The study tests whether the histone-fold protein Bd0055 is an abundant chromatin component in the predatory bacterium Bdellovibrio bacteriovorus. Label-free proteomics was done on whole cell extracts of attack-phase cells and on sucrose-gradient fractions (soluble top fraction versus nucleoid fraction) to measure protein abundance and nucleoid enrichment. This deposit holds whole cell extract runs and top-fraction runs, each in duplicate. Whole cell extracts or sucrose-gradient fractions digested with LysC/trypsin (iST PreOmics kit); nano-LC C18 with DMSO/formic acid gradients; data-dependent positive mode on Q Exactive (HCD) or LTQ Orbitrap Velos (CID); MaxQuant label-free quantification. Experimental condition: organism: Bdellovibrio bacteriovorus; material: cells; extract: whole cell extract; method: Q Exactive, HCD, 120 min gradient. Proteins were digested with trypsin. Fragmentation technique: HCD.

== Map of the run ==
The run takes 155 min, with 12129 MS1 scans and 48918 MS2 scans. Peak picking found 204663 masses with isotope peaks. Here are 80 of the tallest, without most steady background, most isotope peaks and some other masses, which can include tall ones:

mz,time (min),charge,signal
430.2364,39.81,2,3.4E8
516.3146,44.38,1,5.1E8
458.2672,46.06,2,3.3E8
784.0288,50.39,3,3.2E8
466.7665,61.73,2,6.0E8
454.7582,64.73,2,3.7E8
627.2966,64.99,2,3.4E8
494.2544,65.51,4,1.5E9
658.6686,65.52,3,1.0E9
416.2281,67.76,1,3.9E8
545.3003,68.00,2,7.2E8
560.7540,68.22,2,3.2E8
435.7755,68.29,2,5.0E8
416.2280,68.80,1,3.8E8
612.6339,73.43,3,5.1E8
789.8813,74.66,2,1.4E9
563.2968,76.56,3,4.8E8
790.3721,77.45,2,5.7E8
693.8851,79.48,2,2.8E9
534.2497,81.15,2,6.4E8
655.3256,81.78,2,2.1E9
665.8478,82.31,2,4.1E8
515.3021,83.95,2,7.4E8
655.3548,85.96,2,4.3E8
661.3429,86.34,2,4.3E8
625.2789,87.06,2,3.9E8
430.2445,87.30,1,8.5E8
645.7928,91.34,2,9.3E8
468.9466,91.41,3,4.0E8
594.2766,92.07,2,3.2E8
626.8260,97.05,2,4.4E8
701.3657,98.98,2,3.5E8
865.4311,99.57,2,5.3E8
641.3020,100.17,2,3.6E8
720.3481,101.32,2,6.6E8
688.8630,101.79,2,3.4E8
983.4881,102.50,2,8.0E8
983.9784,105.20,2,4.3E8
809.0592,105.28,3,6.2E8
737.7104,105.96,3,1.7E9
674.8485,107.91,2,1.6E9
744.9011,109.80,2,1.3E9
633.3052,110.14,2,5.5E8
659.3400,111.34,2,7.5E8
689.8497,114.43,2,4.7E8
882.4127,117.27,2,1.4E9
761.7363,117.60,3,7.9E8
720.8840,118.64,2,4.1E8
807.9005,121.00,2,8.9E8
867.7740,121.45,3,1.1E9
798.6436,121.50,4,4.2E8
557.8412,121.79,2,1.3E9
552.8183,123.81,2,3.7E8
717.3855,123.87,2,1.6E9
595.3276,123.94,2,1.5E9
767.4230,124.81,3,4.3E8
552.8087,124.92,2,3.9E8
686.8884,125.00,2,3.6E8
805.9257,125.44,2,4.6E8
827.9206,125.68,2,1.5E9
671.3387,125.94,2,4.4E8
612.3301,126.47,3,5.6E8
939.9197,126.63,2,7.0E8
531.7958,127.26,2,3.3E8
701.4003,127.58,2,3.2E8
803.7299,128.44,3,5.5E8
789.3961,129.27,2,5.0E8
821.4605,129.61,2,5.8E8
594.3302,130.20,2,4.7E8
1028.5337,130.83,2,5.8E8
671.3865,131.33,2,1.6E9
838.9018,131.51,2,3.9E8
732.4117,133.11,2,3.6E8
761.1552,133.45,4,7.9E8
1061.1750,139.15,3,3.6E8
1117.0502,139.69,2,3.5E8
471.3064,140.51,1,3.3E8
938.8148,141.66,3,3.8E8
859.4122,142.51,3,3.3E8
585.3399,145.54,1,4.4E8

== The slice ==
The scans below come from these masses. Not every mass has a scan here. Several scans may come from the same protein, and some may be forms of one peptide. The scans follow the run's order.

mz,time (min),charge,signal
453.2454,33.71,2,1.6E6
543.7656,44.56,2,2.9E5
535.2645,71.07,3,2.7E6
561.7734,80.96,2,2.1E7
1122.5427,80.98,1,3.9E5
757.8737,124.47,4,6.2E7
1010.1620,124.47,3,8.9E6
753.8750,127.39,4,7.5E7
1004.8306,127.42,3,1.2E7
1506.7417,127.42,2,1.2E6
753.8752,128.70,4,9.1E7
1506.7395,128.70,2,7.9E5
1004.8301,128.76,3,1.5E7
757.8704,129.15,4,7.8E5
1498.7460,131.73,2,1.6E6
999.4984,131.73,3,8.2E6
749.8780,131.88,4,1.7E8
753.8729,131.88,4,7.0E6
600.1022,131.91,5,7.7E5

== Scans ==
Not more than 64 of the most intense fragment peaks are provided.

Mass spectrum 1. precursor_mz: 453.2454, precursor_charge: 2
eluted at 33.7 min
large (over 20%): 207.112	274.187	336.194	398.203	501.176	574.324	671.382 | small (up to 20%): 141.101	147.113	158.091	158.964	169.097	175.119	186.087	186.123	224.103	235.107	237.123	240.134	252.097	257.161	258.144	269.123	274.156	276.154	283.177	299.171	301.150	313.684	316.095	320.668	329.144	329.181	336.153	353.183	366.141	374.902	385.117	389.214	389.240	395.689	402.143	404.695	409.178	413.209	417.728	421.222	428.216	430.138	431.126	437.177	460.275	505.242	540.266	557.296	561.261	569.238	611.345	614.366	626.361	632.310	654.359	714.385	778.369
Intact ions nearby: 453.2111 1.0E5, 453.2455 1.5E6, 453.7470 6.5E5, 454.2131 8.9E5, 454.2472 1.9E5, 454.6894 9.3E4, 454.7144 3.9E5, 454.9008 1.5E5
Best match: AYPK(+57.02)DVR
Confidence: fair, 75%
Identified fragments: 175.119 (y1), 274.187 (y2), 389.214 (y3), 574.324 (y4), 671.382 (y5), 336.194 (y5 2+), 417.728 (y6 2+), 235.107 (b2), 158.091 (y1-NH3), 257.161 (y2-NH3), 654.359 (y5-NH3), 207.112 (a2), 283.177 (internal PK(+57.02)), 301.150 (internal K(+57.02)D), 398.203 (internal PK(+57.02)D), 561.261 (internal YPK(+57.02)D)

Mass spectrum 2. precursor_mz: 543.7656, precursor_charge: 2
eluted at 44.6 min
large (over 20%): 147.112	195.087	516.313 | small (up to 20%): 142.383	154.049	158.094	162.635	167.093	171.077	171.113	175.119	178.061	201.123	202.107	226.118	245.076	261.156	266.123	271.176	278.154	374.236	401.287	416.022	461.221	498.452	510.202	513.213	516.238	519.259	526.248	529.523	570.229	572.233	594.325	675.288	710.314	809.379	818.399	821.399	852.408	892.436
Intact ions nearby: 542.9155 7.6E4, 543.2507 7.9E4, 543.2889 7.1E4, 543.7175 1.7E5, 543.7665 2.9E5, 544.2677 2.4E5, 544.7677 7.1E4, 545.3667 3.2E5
Best match: GHATVDEVMK
Confidence: firm, 99%
Identified fragments: 147.112 (y1), 278.154 (y2), 821.399 (y7), 892.436 (y8), 195.087 (b2), 266.123 (b3), 710.314 (b7), 809.379 (b8), 167.093 (a2)

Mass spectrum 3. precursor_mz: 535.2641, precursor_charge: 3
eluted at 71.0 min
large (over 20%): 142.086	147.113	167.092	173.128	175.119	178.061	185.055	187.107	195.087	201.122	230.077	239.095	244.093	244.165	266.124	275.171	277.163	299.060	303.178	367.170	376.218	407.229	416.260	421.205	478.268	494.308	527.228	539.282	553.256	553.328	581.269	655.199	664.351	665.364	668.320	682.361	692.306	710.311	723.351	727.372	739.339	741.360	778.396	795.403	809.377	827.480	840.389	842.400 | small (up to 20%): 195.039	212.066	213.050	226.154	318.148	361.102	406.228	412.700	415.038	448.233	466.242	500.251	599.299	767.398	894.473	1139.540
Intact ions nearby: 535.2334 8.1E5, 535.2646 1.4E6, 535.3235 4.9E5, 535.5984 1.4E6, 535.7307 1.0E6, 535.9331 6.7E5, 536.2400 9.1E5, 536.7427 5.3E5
Relative to scan 2, this peptide measures about 517.25 Da heavier. Shared peaks include scan 2's b2, b3, b7, b8 and y1. Shifted by that mass: that scan's y2 to 795.403 (y6 here).
Best match: GHATVDEVMK(+58.01)AYPK
Confidence: fair, 75%
Identified fragments: 147.113 (y1), 244.165 (y2), 407.229 (y3), 478.268 (y4), 795.403 (y6), 894.473 (y7), 195.087 (b2), 266.124 (b3), 367.170 (b4), 466.242 (b5), 581.269 (b6), 710.311 (b7), 809.377 (b8), 226.154 (y2-H2O), 448.233 (b5-H2O), 692.306 (b7-H2O), 167.092 (a2), 421.205 (internal K(+58.01)AY)

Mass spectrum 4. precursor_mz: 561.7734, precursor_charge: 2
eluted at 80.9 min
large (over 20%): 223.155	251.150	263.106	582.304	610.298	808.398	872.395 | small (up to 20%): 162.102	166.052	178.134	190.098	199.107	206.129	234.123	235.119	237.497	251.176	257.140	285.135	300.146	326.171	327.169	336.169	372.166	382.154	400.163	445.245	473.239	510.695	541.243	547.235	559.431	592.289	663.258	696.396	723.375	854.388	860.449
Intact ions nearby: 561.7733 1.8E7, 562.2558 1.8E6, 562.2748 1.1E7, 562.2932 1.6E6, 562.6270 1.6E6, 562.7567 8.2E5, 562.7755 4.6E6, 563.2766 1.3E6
Best match: HLPLDFHPM(+15.99)
Confidence: firm, 99%
Identified fragments: 166.052 (y1), 263.106 (y2), 400.163 (y3), 547.235 (y4), 872.395 (y7), 251.150 (b2), 723.375 (b6), 860.449 (b7), 199.107 (y2-CH4SO), 336.169 (y3-CH4SO), 382.154 (y3-H2O), 808.398 (y7-CH4SO), 854.388 (y7-H2O), 223.155 (a2), 235.119 (internal HP), 257.140 (internal FH-CO), 285.135 (internal FH), 326.171 (internal PLD), 473.239 (internal PLDF), 610.298 (internal PLDFH)

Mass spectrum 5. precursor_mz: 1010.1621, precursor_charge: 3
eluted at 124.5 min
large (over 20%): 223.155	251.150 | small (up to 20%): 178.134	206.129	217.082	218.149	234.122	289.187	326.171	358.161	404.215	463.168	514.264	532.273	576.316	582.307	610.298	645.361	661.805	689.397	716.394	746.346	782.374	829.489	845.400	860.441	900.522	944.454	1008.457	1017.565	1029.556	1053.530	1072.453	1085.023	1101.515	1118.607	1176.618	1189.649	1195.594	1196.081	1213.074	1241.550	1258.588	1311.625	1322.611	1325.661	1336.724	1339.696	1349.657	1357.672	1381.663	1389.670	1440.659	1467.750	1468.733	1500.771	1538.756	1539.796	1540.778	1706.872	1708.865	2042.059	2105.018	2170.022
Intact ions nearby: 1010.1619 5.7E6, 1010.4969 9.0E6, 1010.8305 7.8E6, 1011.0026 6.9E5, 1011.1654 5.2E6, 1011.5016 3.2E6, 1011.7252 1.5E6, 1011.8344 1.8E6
Best match: HLPLDFHPM(+15.99)AM(+15.99)PAAQYFEAIALQDAAK
Confidence: firm, 99%
Identified fragments: 218.149 (y2), 289.187 (y3), 404.215 (y4), 532.273 (y5), 645.361 (y6), 716.394 (y7), 829.489 (y8), 900.522 (y9), 1029.556 (y10), 1176.618 (y11), 1339.696 (y12), 1467.750 (y13), 1706.872 (y16), 1085.023 (y20 2+), 1389.670 (y25 2+), 251.150 (b2), 576.316 (b5), 860.441 (b7), 1322.611 (b11), 661.805 (b11 2+), 845.400 (b15 2+), 514.264 (y5-H2O), 1357.672 (y25-CH4SO 2+), 223.155 (a2), 326.171 (internal PLD), 463.168 (internal PM(+15.99)AM(+15.99)), 610.298 (internal PLDFH)
Probably mixed in: IEDYYFATSQLAQTTLR [z=2] - 358.161 (b3), 689.397 (y6), 1017.565 (y9), 1189.649 (y11), 1336.724 (y12)

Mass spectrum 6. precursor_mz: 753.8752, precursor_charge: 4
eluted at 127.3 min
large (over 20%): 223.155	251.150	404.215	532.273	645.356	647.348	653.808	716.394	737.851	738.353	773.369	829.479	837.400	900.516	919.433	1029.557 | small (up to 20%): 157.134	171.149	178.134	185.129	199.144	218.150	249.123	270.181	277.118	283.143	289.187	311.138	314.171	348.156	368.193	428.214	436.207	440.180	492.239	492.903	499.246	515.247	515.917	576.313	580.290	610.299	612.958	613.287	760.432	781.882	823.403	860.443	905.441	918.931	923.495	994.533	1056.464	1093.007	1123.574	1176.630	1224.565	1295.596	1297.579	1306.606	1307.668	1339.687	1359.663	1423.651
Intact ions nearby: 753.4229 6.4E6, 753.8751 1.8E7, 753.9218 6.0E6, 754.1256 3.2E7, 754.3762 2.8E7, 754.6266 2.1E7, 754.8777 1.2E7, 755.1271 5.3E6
Relative to scan 5, this peptide measures about 15.99 Da lighter. Shared peaks include scan 5's y5, y6, y7, y8, y9, y10, y11 and y12. Moved by the same mass, divided by the ion's charge: that scan's b11 to 1306.606, b11 2+ to 653.808, b15 2+ to 837.400.
Best match: HLPLDFHPMAM(+15.99)PAAQYFEAIALQDAAK
Confidence: good, 90%
Alternatives: HLPLDFHPM(+15.99)AMPAAQYFEAIALQDAAK (speculative, 5%)
Too few site-determining ions to place the modification firmly.
Identified fragments (best match): 218.150 (y2), 289.187 (y3), 404.215 (y4), 532.273 (y5), 645.356 (y6), 716.394 (y7), 829.479 (y8), 900.516 (y9), 1029.557 (y10), 1176.630 (y11), 1339.687 (y12), 251.150 (b2), 576.313 (b5), 860.443 (b7), 580.290 (b10 2+), 1306.606 (b11), 653.808 (b11 2+), 436.207 (b11 3+), 737.851 (b13 2+), 492.239 (b13 3+), 773.369 (b14 2+), 515.917 (b14 3+), 837.400 (b15 2+), 918.931 (b16 2+), 612.958 (b16 3+), 515.247 (y5-NH3), 223.155 (a2), 157.134 (internal AI-CO), 185.129 (internal AI), 249.123 (internal FE-CO), 277.118 (internal FE), 283.143 (internal YF-CO), 311.138 (internal YF), 314.171 (internal EAI), 348.156 (internal FEA), 368.193 (internal PAAQ), 428.214 (internal ALQD), 440.180 (internal YFE), 610.299 (internal PLDFH), 613.287 (b16 3+ M+1), 738.353 (b13 2+ M+1), 919.433 (b16 2+ M+1)

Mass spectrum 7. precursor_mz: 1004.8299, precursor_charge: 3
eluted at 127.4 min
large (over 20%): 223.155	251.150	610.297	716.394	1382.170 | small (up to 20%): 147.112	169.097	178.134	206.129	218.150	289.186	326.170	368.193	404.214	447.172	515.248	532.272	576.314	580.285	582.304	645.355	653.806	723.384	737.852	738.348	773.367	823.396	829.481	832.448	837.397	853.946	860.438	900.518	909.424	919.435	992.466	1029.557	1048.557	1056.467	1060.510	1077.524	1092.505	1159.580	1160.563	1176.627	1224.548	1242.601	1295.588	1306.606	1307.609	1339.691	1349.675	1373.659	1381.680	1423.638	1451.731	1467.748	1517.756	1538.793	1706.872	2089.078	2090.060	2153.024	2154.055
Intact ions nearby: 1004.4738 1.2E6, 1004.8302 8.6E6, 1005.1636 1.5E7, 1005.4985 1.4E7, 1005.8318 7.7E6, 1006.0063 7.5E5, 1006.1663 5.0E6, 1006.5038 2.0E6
Same neutral mass as scan 6, at another charge and at about the same time. The peaks in common include that scan's y5, y6, y7, y8, y9, y10, y11 and y12.
Best match: HLPLDFHPMAM(+15.99)PAAQYFEAIALQDAAK
Confidence: firm, 98%
Identified fragments: 147.112 (y1), 218.150 (y2), 289.186 (y3), 404.214 (y4), 532.272 (y5), 645.355 (y6), 716.394 (y7), 829.481 (y8), 900.518 (y9), 1029.557 (y10), 1176.627 (y11), 1339.691 (y12), 1467.748 (y13), 1538.793 (y14), 1706.872 (y16), 853.946 (y16 2+), 2153.024 (y20), 1381.680 (y25 2+), 251.150 (b2), 576.314 (b5), 723.384 (b6), 860.438 (b7), 1159.580 (b10), 580.285 (b10 2+), 1306.606 (b11), 653.806 (b11 2+), 737.852 (b13 2+), 773.367 (b14 2+), 837.397 (b15 2+), 992.466 (b17 2+), 1092.505 (b19 2+), 515.248 (y5-NH3), 1349.675 (y25-CH4SO 2+), 1242.601 (b11-CH4SO), 223.155 (a2), 832.448 (a7), 169.097 (internal PA), 326.170 (internal PLD), 368.193 (internal PAAQ), 447.172 (internal PMAM(+15.99)), 610.297 (internal PLDFH), 738.348 (b13 2+ M+1), 1307.609 (b11 M+1), 1382.170 (y25 2+ M+1)

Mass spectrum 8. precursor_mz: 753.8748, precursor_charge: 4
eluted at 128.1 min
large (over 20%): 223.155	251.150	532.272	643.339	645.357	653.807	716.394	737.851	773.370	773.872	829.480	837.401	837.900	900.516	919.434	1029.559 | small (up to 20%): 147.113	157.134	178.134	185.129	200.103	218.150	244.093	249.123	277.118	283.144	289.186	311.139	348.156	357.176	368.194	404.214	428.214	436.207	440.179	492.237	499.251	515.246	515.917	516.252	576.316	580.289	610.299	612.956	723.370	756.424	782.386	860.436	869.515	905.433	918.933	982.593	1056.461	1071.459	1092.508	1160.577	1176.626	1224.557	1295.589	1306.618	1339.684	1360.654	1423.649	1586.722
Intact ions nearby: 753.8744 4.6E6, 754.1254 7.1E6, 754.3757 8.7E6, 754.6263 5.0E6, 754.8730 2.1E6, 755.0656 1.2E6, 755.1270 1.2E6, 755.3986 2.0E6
Same precursor as scan 6. Shared peaks include scan 6's y5, y6, y7, y8, y9, y10, y11 and y12.
Best match: HLPLDFHPMAM(+15.99)PAAQYFEAIALQDAAK
Confidence: good, 90%
Alternatives: HLPLDFHPM(+15.99)AMPAAQYFEAIALQDAAK (speculative, 5%)
Too few site-determining ions to place the modification firmly.
Identified fragments (best match): 147.113 (y1), 218.150 (y2), 289.186 (y3), 404.214 (y4), 532.272 (y5), 645.357 (y6), 716.394 (y7), 829.480 (y8), 900.516 (y9), 1029.559 (y10), 1176.626 (y11), 1339.684 (y12), 251.150 (b2), 576.316 (b5), 860.436 (b7), 580.289 (b10 2+), 1306.618 (b11), 653.807 (b11 2+), 436.207 (b11 3+), 737.851 (b13 2+), 492.237 (b13 3+), 773.370 (b14 2+), 515.917 (b14 3+), 837.401 (b15 2+), 918.933 (b16 2+), 612.956 (b16 3+), 1092.508 (b19 2+), 515.246 (y5-NH3), 223.155 (a2), 157.134 (internal AI-CO), 185.129 (internal AI), 200.103 (internal AQ), 244.093 (internal QD), 249.123 (internal FE-CO), 277.118 (internal FE), 283.144 (internal YF-CO), 311.139 (internal YF), 348.156 (internal FEA), 357.176 (internal LQD), 368.194 (internal PAAQ), 428.214 (internal ALQD), 440.179 (internal YFE), 610.299 (internal PLDFH), 516.252 (b14 3+ M+1), 773.872 (b14 2+ M+1), 837.900 (b15 2+ M+1), 919.434 (b16 2+ M+1)

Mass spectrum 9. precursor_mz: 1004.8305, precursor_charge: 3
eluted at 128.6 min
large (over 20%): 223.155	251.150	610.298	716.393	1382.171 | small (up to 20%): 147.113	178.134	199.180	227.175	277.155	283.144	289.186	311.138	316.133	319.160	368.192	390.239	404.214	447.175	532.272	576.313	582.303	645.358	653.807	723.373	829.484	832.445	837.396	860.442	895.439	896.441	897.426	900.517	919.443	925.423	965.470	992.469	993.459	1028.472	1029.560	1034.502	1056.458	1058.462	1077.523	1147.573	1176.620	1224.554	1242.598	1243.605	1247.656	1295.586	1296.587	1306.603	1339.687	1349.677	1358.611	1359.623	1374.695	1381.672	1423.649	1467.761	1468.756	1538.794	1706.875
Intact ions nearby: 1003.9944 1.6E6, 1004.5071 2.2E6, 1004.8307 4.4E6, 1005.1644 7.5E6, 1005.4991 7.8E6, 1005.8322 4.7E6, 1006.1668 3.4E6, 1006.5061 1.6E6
The same neutral mass as scan 8, in a different charge state. A modification may sit on another residue here, which would move the fragments between the two sites. Recurring here: scan 8's y5, y6, y7, y8, y9, y10, y11 and y12.
Best match: HLPLDFHPM(+15.99)AMPAAQYFEAIALQDAAK
Confidence: tentative, 50%
Alternatives: HLPLDFHPMAM(+15.99)PAAQYFEAIALQDAAK (tentative, 45%)
Too few site-determining ions to place the modification firmly.
Identified fragments (best match): 147.113 (y1), 289.186 (y3), 404.214 (y4), 532.272 (y5), 645.358 (y6), 716.393 (y7), 829.484 (y8), 900.517 (y9), 1029.560 (y10), 1176.620 (y11), 1339.687 (y12), 1467.761 (y13), 1538.794 (y14), 1706.875 (y16), 1381.672 (y25 2+), 251.150 (b2), 576.313 (b5), 723.373 (b6), 860.442 (b7), 1306.603 (b11), 653.807 (b11 2+), 837.396 (b15 2+), 992.469 (b17 2+), 1349.677 (y25-CH4SO 2+), 223.155 (a2), 832.445 (a7), 283.144 (internal YF-CO), 311.138 (internal YF), 316.133 (internal PM(+15.99)A), 368.192 (internal PAAQ), 447.175 (internal PM(+15.99)AM), 610.298 (internal PLDFH), 1382.171 (y25 2+ M+1), 1468.756 (y13 M+1)

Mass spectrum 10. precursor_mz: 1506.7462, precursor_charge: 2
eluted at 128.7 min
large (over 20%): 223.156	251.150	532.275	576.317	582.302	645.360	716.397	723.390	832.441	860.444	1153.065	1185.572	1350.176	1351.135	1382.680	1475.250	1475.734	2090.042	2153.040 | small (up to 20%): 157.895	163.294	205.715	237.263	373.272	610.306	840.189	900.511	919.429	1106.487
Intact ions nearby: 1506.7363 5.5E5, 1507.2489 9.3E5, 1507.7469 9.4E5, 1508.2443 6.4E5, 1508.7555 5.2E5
Same neutral mass as scan 6, in a different charge state. The peaks in common include that scan's b2, b5, b7, y5, y6, y7 and y9.
Best match: HLPLDFHPMAM(+15.99)PAAQYFEAIALQDAAK
Confidence: fair, 75%
Alternatives: HLPLDFHPM(+15.99)AMPAAQYFEAIALQDAAK (speculative, 15%)
Too few site-determining ions to place the modification firmly.
Identified fragments (best match): 532.275 (y5), 645.360 (y6), 716.397 (y7), 900.511 (y9), 2153.040 (y20), 251.150 (b2), 576.317 (b5), 723.390 (b6), 860.444 (b7), 223.156 (a2)

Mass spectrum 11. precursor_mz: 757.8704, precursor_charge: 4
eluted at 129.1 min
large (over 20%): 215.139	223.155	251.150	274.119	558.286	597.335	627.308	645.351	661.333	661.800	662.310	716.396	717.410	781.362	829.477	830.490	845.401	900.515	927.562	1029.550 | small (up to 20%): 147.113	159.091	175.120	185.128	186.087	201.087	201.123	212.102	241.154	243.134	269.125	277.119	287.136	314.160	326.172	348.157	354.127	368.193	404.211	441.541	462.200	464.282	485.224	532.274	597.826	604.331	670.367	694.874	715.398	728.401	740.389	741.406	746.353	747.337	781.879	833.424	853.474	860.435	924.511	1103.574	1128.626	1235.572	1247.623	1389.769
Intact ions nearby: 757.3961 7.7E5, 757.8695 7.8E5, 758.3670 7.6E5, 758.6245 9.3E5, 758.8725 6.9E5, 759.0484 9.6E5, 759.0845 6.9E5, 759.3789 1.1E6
Same neutral mass as scan 5, in a different charge state, but 5 min later. Shared peaks include scan 5's b15 2+, y4, y5, y6, y7, y8, y9 and y10.
Best match: HLPLDFHPM(+15.99)AM(+15.99)PAAQYFEAIALQDAAK
Confidence: firm, 99%
Identified fragments: 147.113 (y1), 404.211 (y4), 532.274 (y5), 645.351 (y6), 716.396 (y7), 829.477 (y8), 900.515 (y9), 1029.550 (y10), 251.150 (b2), 860.435 (b7), 661.800 (b11 2+), 441.541 (b11 3+), 781.362 (b14 2+), 845.401 (b15 2+), 201.123 (y2-NH3), 661.333 (y12-H2O 2+), 223.155 (a2), 326.172 (internal PLD), 348.157 (internal FEA), 368.193 (internal PAAQ)

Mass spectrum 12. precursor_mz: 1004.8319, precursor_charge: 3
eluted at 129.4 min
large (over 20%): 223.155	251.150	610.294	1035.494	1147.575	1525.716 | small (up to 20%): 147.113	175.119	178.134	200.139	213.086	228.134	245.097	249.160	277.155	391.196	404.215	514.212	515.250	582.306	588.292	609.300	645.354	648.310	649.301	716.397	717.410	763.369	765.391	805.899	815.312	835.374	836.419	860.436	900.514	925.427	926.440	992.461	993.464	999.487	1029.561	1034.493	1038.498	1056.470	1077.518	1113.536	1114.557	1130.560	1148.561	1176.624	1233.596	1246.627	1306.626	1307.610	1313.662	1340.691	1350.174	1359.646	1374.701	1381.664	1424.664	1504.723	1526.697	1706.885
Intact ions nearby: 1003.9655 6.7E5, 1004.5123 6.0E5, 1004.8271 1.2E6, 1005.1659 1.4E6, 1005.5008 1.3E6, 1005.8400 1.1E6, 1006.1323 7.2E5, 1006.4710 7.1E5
Same neutral mass as scan 6, at another charge, but 2 min later. A modification may sit on another residue here, which would move the fragments between the two sites. Recurring here: that scan's b7, b11, y4, y6, y7, y9, y10 and y11.
Best match: HLPLDFHPM(+15.99)AMPAAQYFEAIALQDAAK
Confidence: fair, 80%
Alternatives: HLPLDFHPMAM(+15.99)PAAQYFEAIALQDAAK (speculative, 10%)
Too few site-determining ions to place the modification firmly.
Identified fragments (best match): 147.113 (y1), 404.215 (y4), 645.354 (y6), 716.397 (y7), 900.514 (y9), 1029.561 (y10), 1176.624 (y11), 1706.885 (y16), 1381.664 (y25 2+), 251.150 (b2), 860.436 (b7), 588.292 (b10 2+), 1306.626 (b11), 992.461 (b17 2+), 200.139 (y2-H2O), 515.250 (y5-NH3), 1424.664 (b26-H2O 2+), 223.155 (a2), 245.097 (internal PM(+15.99)), 610.294 (internal PLDFH)
Probably mixed in: NIYLPTDEAADDATPDSINYAGVTFADR [z=3] - 175.119 (y1), 228.134 (b2), 391.196 (b3), 609.300 (y5), 765.391 (y7), 999.487 (y9), 1113.536 (y10)

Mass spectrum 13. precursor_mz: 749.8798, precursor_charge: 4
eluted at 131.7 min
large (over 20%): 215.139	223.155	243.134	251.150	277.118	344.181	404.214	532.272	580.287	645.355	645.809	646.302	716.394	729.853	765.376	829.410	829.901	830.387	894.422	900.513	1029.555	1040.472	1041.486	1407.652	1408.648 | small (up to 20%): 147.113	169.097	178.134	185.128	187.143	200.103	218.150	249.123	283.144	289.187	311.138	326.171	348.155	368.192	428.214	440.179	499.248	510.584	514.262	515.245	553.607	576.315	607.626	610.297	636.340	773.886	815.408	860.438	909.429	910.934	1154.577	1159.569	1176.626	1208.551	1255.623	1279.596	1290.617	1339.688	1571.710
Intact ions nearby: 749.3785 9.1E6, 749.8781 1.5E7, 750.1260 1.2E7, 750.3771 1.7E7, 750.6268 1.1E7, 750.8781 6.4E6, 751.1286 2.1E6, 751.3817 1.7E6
Against scan 7, the neutral mass is about 15.98 Da lighter. The peaks in common include that scan's y4, y5, y6, y7, y9, y10, y11 and y12. Moved by the same mass, divided by the ion's charge: scan 7's b11 to 1290.617, b11 2+ to 645.809, b13 2+ to 729.853, b14 2+ to 765.376, b15 2+ to 829.410.
Best match: HLPLDFHPMAMPAAQYFEAIALQDAAK
Confidence: good, 90%
Identified fragments: 147.113 (y1), 218.150 (y2), 289.187 (y3), 404.214 (y4), 532.272 (y5), 645.355 (y6), 716.394 (y7), 900.513 (y9), 1029.555 (y10), 1176.626 (y11), 1339.688 (y12), 251.150 (b2), 576.315 (b5), 860.438 (b7), 1159.569 (b10), 580.287 (b10 2+), 1290.617 (b11), 645.809 (b11 2+), 729.853 (b13 2+), 765.376 (b14 2+), 510.584 (b14 3+), 829.410 (b15 2+), 910.934 (b16 2+), 607.626 (b16 3+), 514.262 (y5-H2O), 515.245 (y5-NH3), 1040.472 (b18-NH3 2+), 223.155 (a2), 169.097 (internal PA), 185.128 (internal AI), 200.103 (internal AQ), 249.123 (internal FE-CO), 277.118 (internal FE), 283.144 (internal YF-CO), 311.138 (internal YF), 326.171 (internal PLD), 348.155 (internal FEA), 368.192 (internal PAAQ), 428.214 (internal ALQD), 440.179 (internal YFE), 610.297 (internal PLDFH)

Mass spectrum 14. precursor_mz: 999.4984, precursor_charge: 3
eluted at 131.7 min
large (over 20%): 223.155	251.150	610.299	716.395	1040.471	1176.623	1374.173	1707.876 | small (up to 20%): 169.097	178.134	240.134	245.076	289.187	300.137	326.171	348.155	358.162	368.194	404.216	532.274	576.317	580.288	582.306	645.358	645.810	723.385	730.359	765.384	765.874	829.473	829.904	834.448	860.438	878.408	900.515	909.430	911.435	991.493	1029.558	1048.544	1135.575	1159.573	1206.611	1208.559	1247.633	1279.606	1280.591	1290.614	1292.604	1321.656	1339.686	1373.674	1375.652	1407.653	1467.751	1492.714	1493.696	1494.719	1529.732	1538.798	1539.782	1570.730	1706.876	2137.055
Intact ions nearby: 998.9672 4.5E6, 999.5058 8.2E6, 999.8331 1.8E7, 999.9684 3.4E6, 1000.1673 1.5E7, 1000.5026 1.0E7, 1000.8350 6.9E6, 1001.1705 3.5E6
Same neutral mass as scan 13, in a different charge state and at about the same time. The peaks in common include that scan's y4, y5, y6, y7, y9, y10, y11 and y12.
Best match: HLPLDFHPMAMPAAQYFEAIALQDAAK
Confidence: firm, 99%
Identified fragments: 289.187 (y3), 404.216 (y4), 532.274 (y5), 645.358 (y6), 716.395 (y7), 829.473 (y8), 900.515 (y9), 1029.558 (y10), 1176.623 (y11), 1339.686 (y12), 1467.751 (y13), 1538.798 (y14), 1706.876 (y16), 2137.055 (y20), 1373.674 (y25 2+), 251.150 (b2), 576.317 (b5), 723.385 (b6), 860.438 (b7), 1159.573 (b10), 580.288 (b10 2+), 1290.614 (b11), 645.810 (b11 2+), 1529.732 (b14), 765.384 (b14 2+), 1040.471 (b18-NH3 2+), 223.155 (a2), 169.097 (internal PA), 240.134 (internal PAA), 300.137 (internal PMA), 326.171 (internal PLD), 348.155 (internal FEA), 368.194 (internal PAAQ), 610.299 (internal PLDFH), 1374.173 (y25 2+ M+1), 1707.876 (y16 M+1)

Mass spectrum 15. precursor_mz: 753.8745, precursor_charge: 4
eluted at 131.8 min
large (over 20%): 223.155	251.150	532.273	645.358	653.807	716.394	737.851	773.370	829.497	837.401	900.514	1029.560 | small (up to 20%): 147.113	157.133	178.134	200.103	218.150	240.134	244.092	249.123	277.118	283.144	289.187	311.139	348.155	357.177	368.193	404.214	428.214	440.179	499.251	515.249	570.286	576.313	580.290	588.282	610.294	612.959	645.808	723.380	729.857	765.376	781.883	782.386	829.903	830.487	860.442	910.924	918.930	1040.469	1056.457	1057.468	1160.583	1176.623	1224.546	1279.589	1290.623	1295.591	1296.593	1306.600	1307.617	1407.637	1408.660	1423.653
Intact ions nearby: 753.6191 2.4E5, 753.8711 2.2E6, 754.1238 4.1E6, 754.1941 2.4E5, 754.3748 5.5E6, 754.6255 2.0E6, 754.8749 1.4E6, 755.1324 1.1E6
Same neutral mass as scan 7, in a different charge state, but 4 min later. Shared peaks include scan 7's y3, y4, y5, y6, y7, y9, y10 and y11.
Best match: HLPLDFHPMAM(+15.99)PAAQYFEAIALQDAAK
Confidence: tentative, 60%
Alternatives: HLPLDFHPM(+15.99)AMPAAQYFEAIALQDAAK (tentative, 40%)
Too few site-determining ions to place the modification firmly.
Identified fragments (best match): 147.113 (y1), 218.150 (y2), 289.187 (y3), 404.214 (y4), 532.273 (y5), 645.358 (y6), 716.394 (y7), 900.514 (y9), 1029.560 (y10), 1176.623 (y11), 251.150 (b2), 576.313 (b5), 723.380 (b6), 860.442 (b7), 580.290 (b10 2+), 1306.600 (b11), 653.807 (b11 2+), 737.851 (b13 2+), 773.370 (b14 2+), 837.401 (b15 2+), 918.930 (b16 2+), 612.959 (b16 3+), 515.249 (y5-NH3), 223.155 (a2), 200.103 (internal AQ), 240.134 (internal PAA), 244.092 (internal QD), 249.123 (internal FE-CO), 277.118 (internal FE), 283.144 (internal YF-CO), 311.139 (internal YF), 348.155 (internal FEA), 357.177 (internal LQD), 368.193 (internal PAAQ), 428.214 (internal ALQD), 440.179 (internal YFE), 610.294 (internal PLDFH)

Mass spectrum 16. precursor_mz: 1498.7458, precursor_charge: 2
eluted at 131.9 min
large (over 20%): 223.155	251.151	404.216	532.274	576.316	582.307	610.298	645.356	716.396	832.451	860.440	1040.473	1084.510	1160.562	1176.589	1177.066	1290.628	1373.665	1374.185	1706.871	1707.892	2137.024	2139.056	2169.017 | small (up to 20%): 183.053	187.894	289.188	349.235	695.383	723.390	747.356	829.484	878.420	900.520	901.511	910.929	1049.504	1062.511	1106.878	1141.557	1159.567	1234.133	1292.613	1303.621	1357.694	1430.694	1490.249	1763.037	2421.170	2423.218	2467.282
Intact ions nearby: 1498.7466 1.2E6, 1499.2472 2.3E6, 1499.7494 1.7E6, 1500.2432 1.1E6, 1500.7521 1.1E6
Same neutral mass as scan 14, at another charge and at about the same time. Recurring here: that scan's y5, y6, y7, y8, y9, y16, y20 and y25 2+.
Best match: HLPLDFHPMAMPAAQYFEAIALQDAAK
Confidence: firm, 99%
Identified fragments: 289.188 (y3), 404.216 (y4), 532.274 (y5), 645.356 (y6), 716.396 (y7), 829.484 (y8), 900.520 (y9), 1706.871 (y16), 2137.024 (y20), 2421.170 (y22), 1373.665 (y25 2+), 251.151 (b2), 576.316 (b5), 723.390 (b6), 860.440 (b7), 1159.567 (b10), 1290.628 (b11), 910.929 (b16 2+), 1084.510 (b19 2+), 1176.589 (b21 2+), 1141.557 (b10-H2O), 1040.473 (b18-NH3 2+), 223.155 (a2), 832.451 (a7), 1490.249 (p-NH3 2+), 610.298 (internal PLDFH), 1160.562 (b10 M+1)

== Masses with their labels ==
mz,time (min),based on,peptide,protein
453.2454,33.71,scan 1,AYPK(+57.02)DVR (uncertain),"Disulfide interchange protein (Q6MPQ8), if the peptide is right"
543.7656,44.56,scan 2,GHATVDEVMK,Disulfide interchange protein (Q6MPQ8)
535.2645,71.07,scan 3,GHATVDEVMK(+58.01)AYPK (uncertain),"Disulfide interchange protein (Q6MPQ8), if the peptide is right"
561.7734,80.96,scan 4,HLPLDFHPM(+15.99),Disulfide interchange protein (Q6MPQ8)
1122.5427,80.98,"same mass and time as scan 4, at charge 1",HLPLDFHPM(+15.99),Disulfide interchange protein (Q6MPQ8)
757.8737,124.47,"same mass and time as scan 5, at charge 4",HLPLDFHPM(+15.99)AM(+15.99)PAAQYFEAIALQDAAK,Disulfide interchange protein (Q6MPQ8)
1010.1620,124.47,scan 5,HLPLDFHPM(+15.99)AM(+15.99)PAAQYFEAIALQDAAK,Disulfide interchange protein (Q6MPQ8)
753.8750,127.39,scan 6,HLPLDFHPMAM(+15.99)PAAQYFEAIALQDAAK (site uncertain),Disulfide interchange protein (Q6MPQ8)
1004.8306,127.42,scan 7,HLPLDFHPMAM(+15.99)PAAQYFEAIALQDAAK,Disulfide interchange protein (Q6MPQ8)
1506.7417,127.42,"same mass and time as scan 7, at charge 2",HLPLDFHPMAM(+15.99)PAAQYFEAIALQDAAK,Disulfide interchange protein (Q6MPQ8)
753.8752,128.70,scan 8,HLPLDFHPMAM(+15.99)PAAQYFEAIALQDAAK (site uncertain),Disulfide interchange protein (Q6MPQ8)
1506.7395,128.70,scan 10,HLPLDFHPMAM(+15.99)PAAQYFEAIALQDAAK (site uncertain),Disulfide interchange protein (Q6MPQ8)
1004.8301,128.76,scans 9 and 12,HLPLDFHPM(+15.99)AMPAAQYFEAIALQDAAK (site uncertain),Disulfide interchange protein (Q6MPQ8)
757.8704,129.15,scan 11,HLPLDFHPM(+15.99)AM(+15.99)PAAQYFEAIALQDAAK,Disulfide interchange protein (Q6MPQ8)
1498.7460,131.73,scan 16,HLPLDFHPMAMPAAQYFEAIALQDAAK,Disulfide interchange protein (Q6MPQ8)
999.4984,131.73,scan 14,HLPLDFHPMAMPAAQYFEAIALQDAAK,Disulfide interchange protein (Q6MPQ8)
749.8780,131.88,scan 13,HLPLDFHPMAMPAAQYFEAIALQDAAK,Disulfide interchange protein (Q6MPQ8)
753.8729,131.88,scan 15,HLPLDFHPMAM(+15.99)PAAQYFEAIALQDAAK (site uncertain),Disulfide interchange protein (Q6MPQ8)
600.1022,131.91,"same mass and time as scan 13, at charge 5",HLPLDFHPMAMPAAQYFEAIALQDAAK,Disulfide interchange protein (Q6MPQ8)

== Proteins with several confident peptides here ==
- Scans 2, 4, 5, 6, 7, 8, 9, 10, 11, 12, 13, 14, 15 and 16: 3 peptides of Disulfide interchange protein (Bd0789, Q6MPQ8). These scans cover residues 117-126 and 138-164 of its 260 residues. Scans 1 and 3 may belong here too.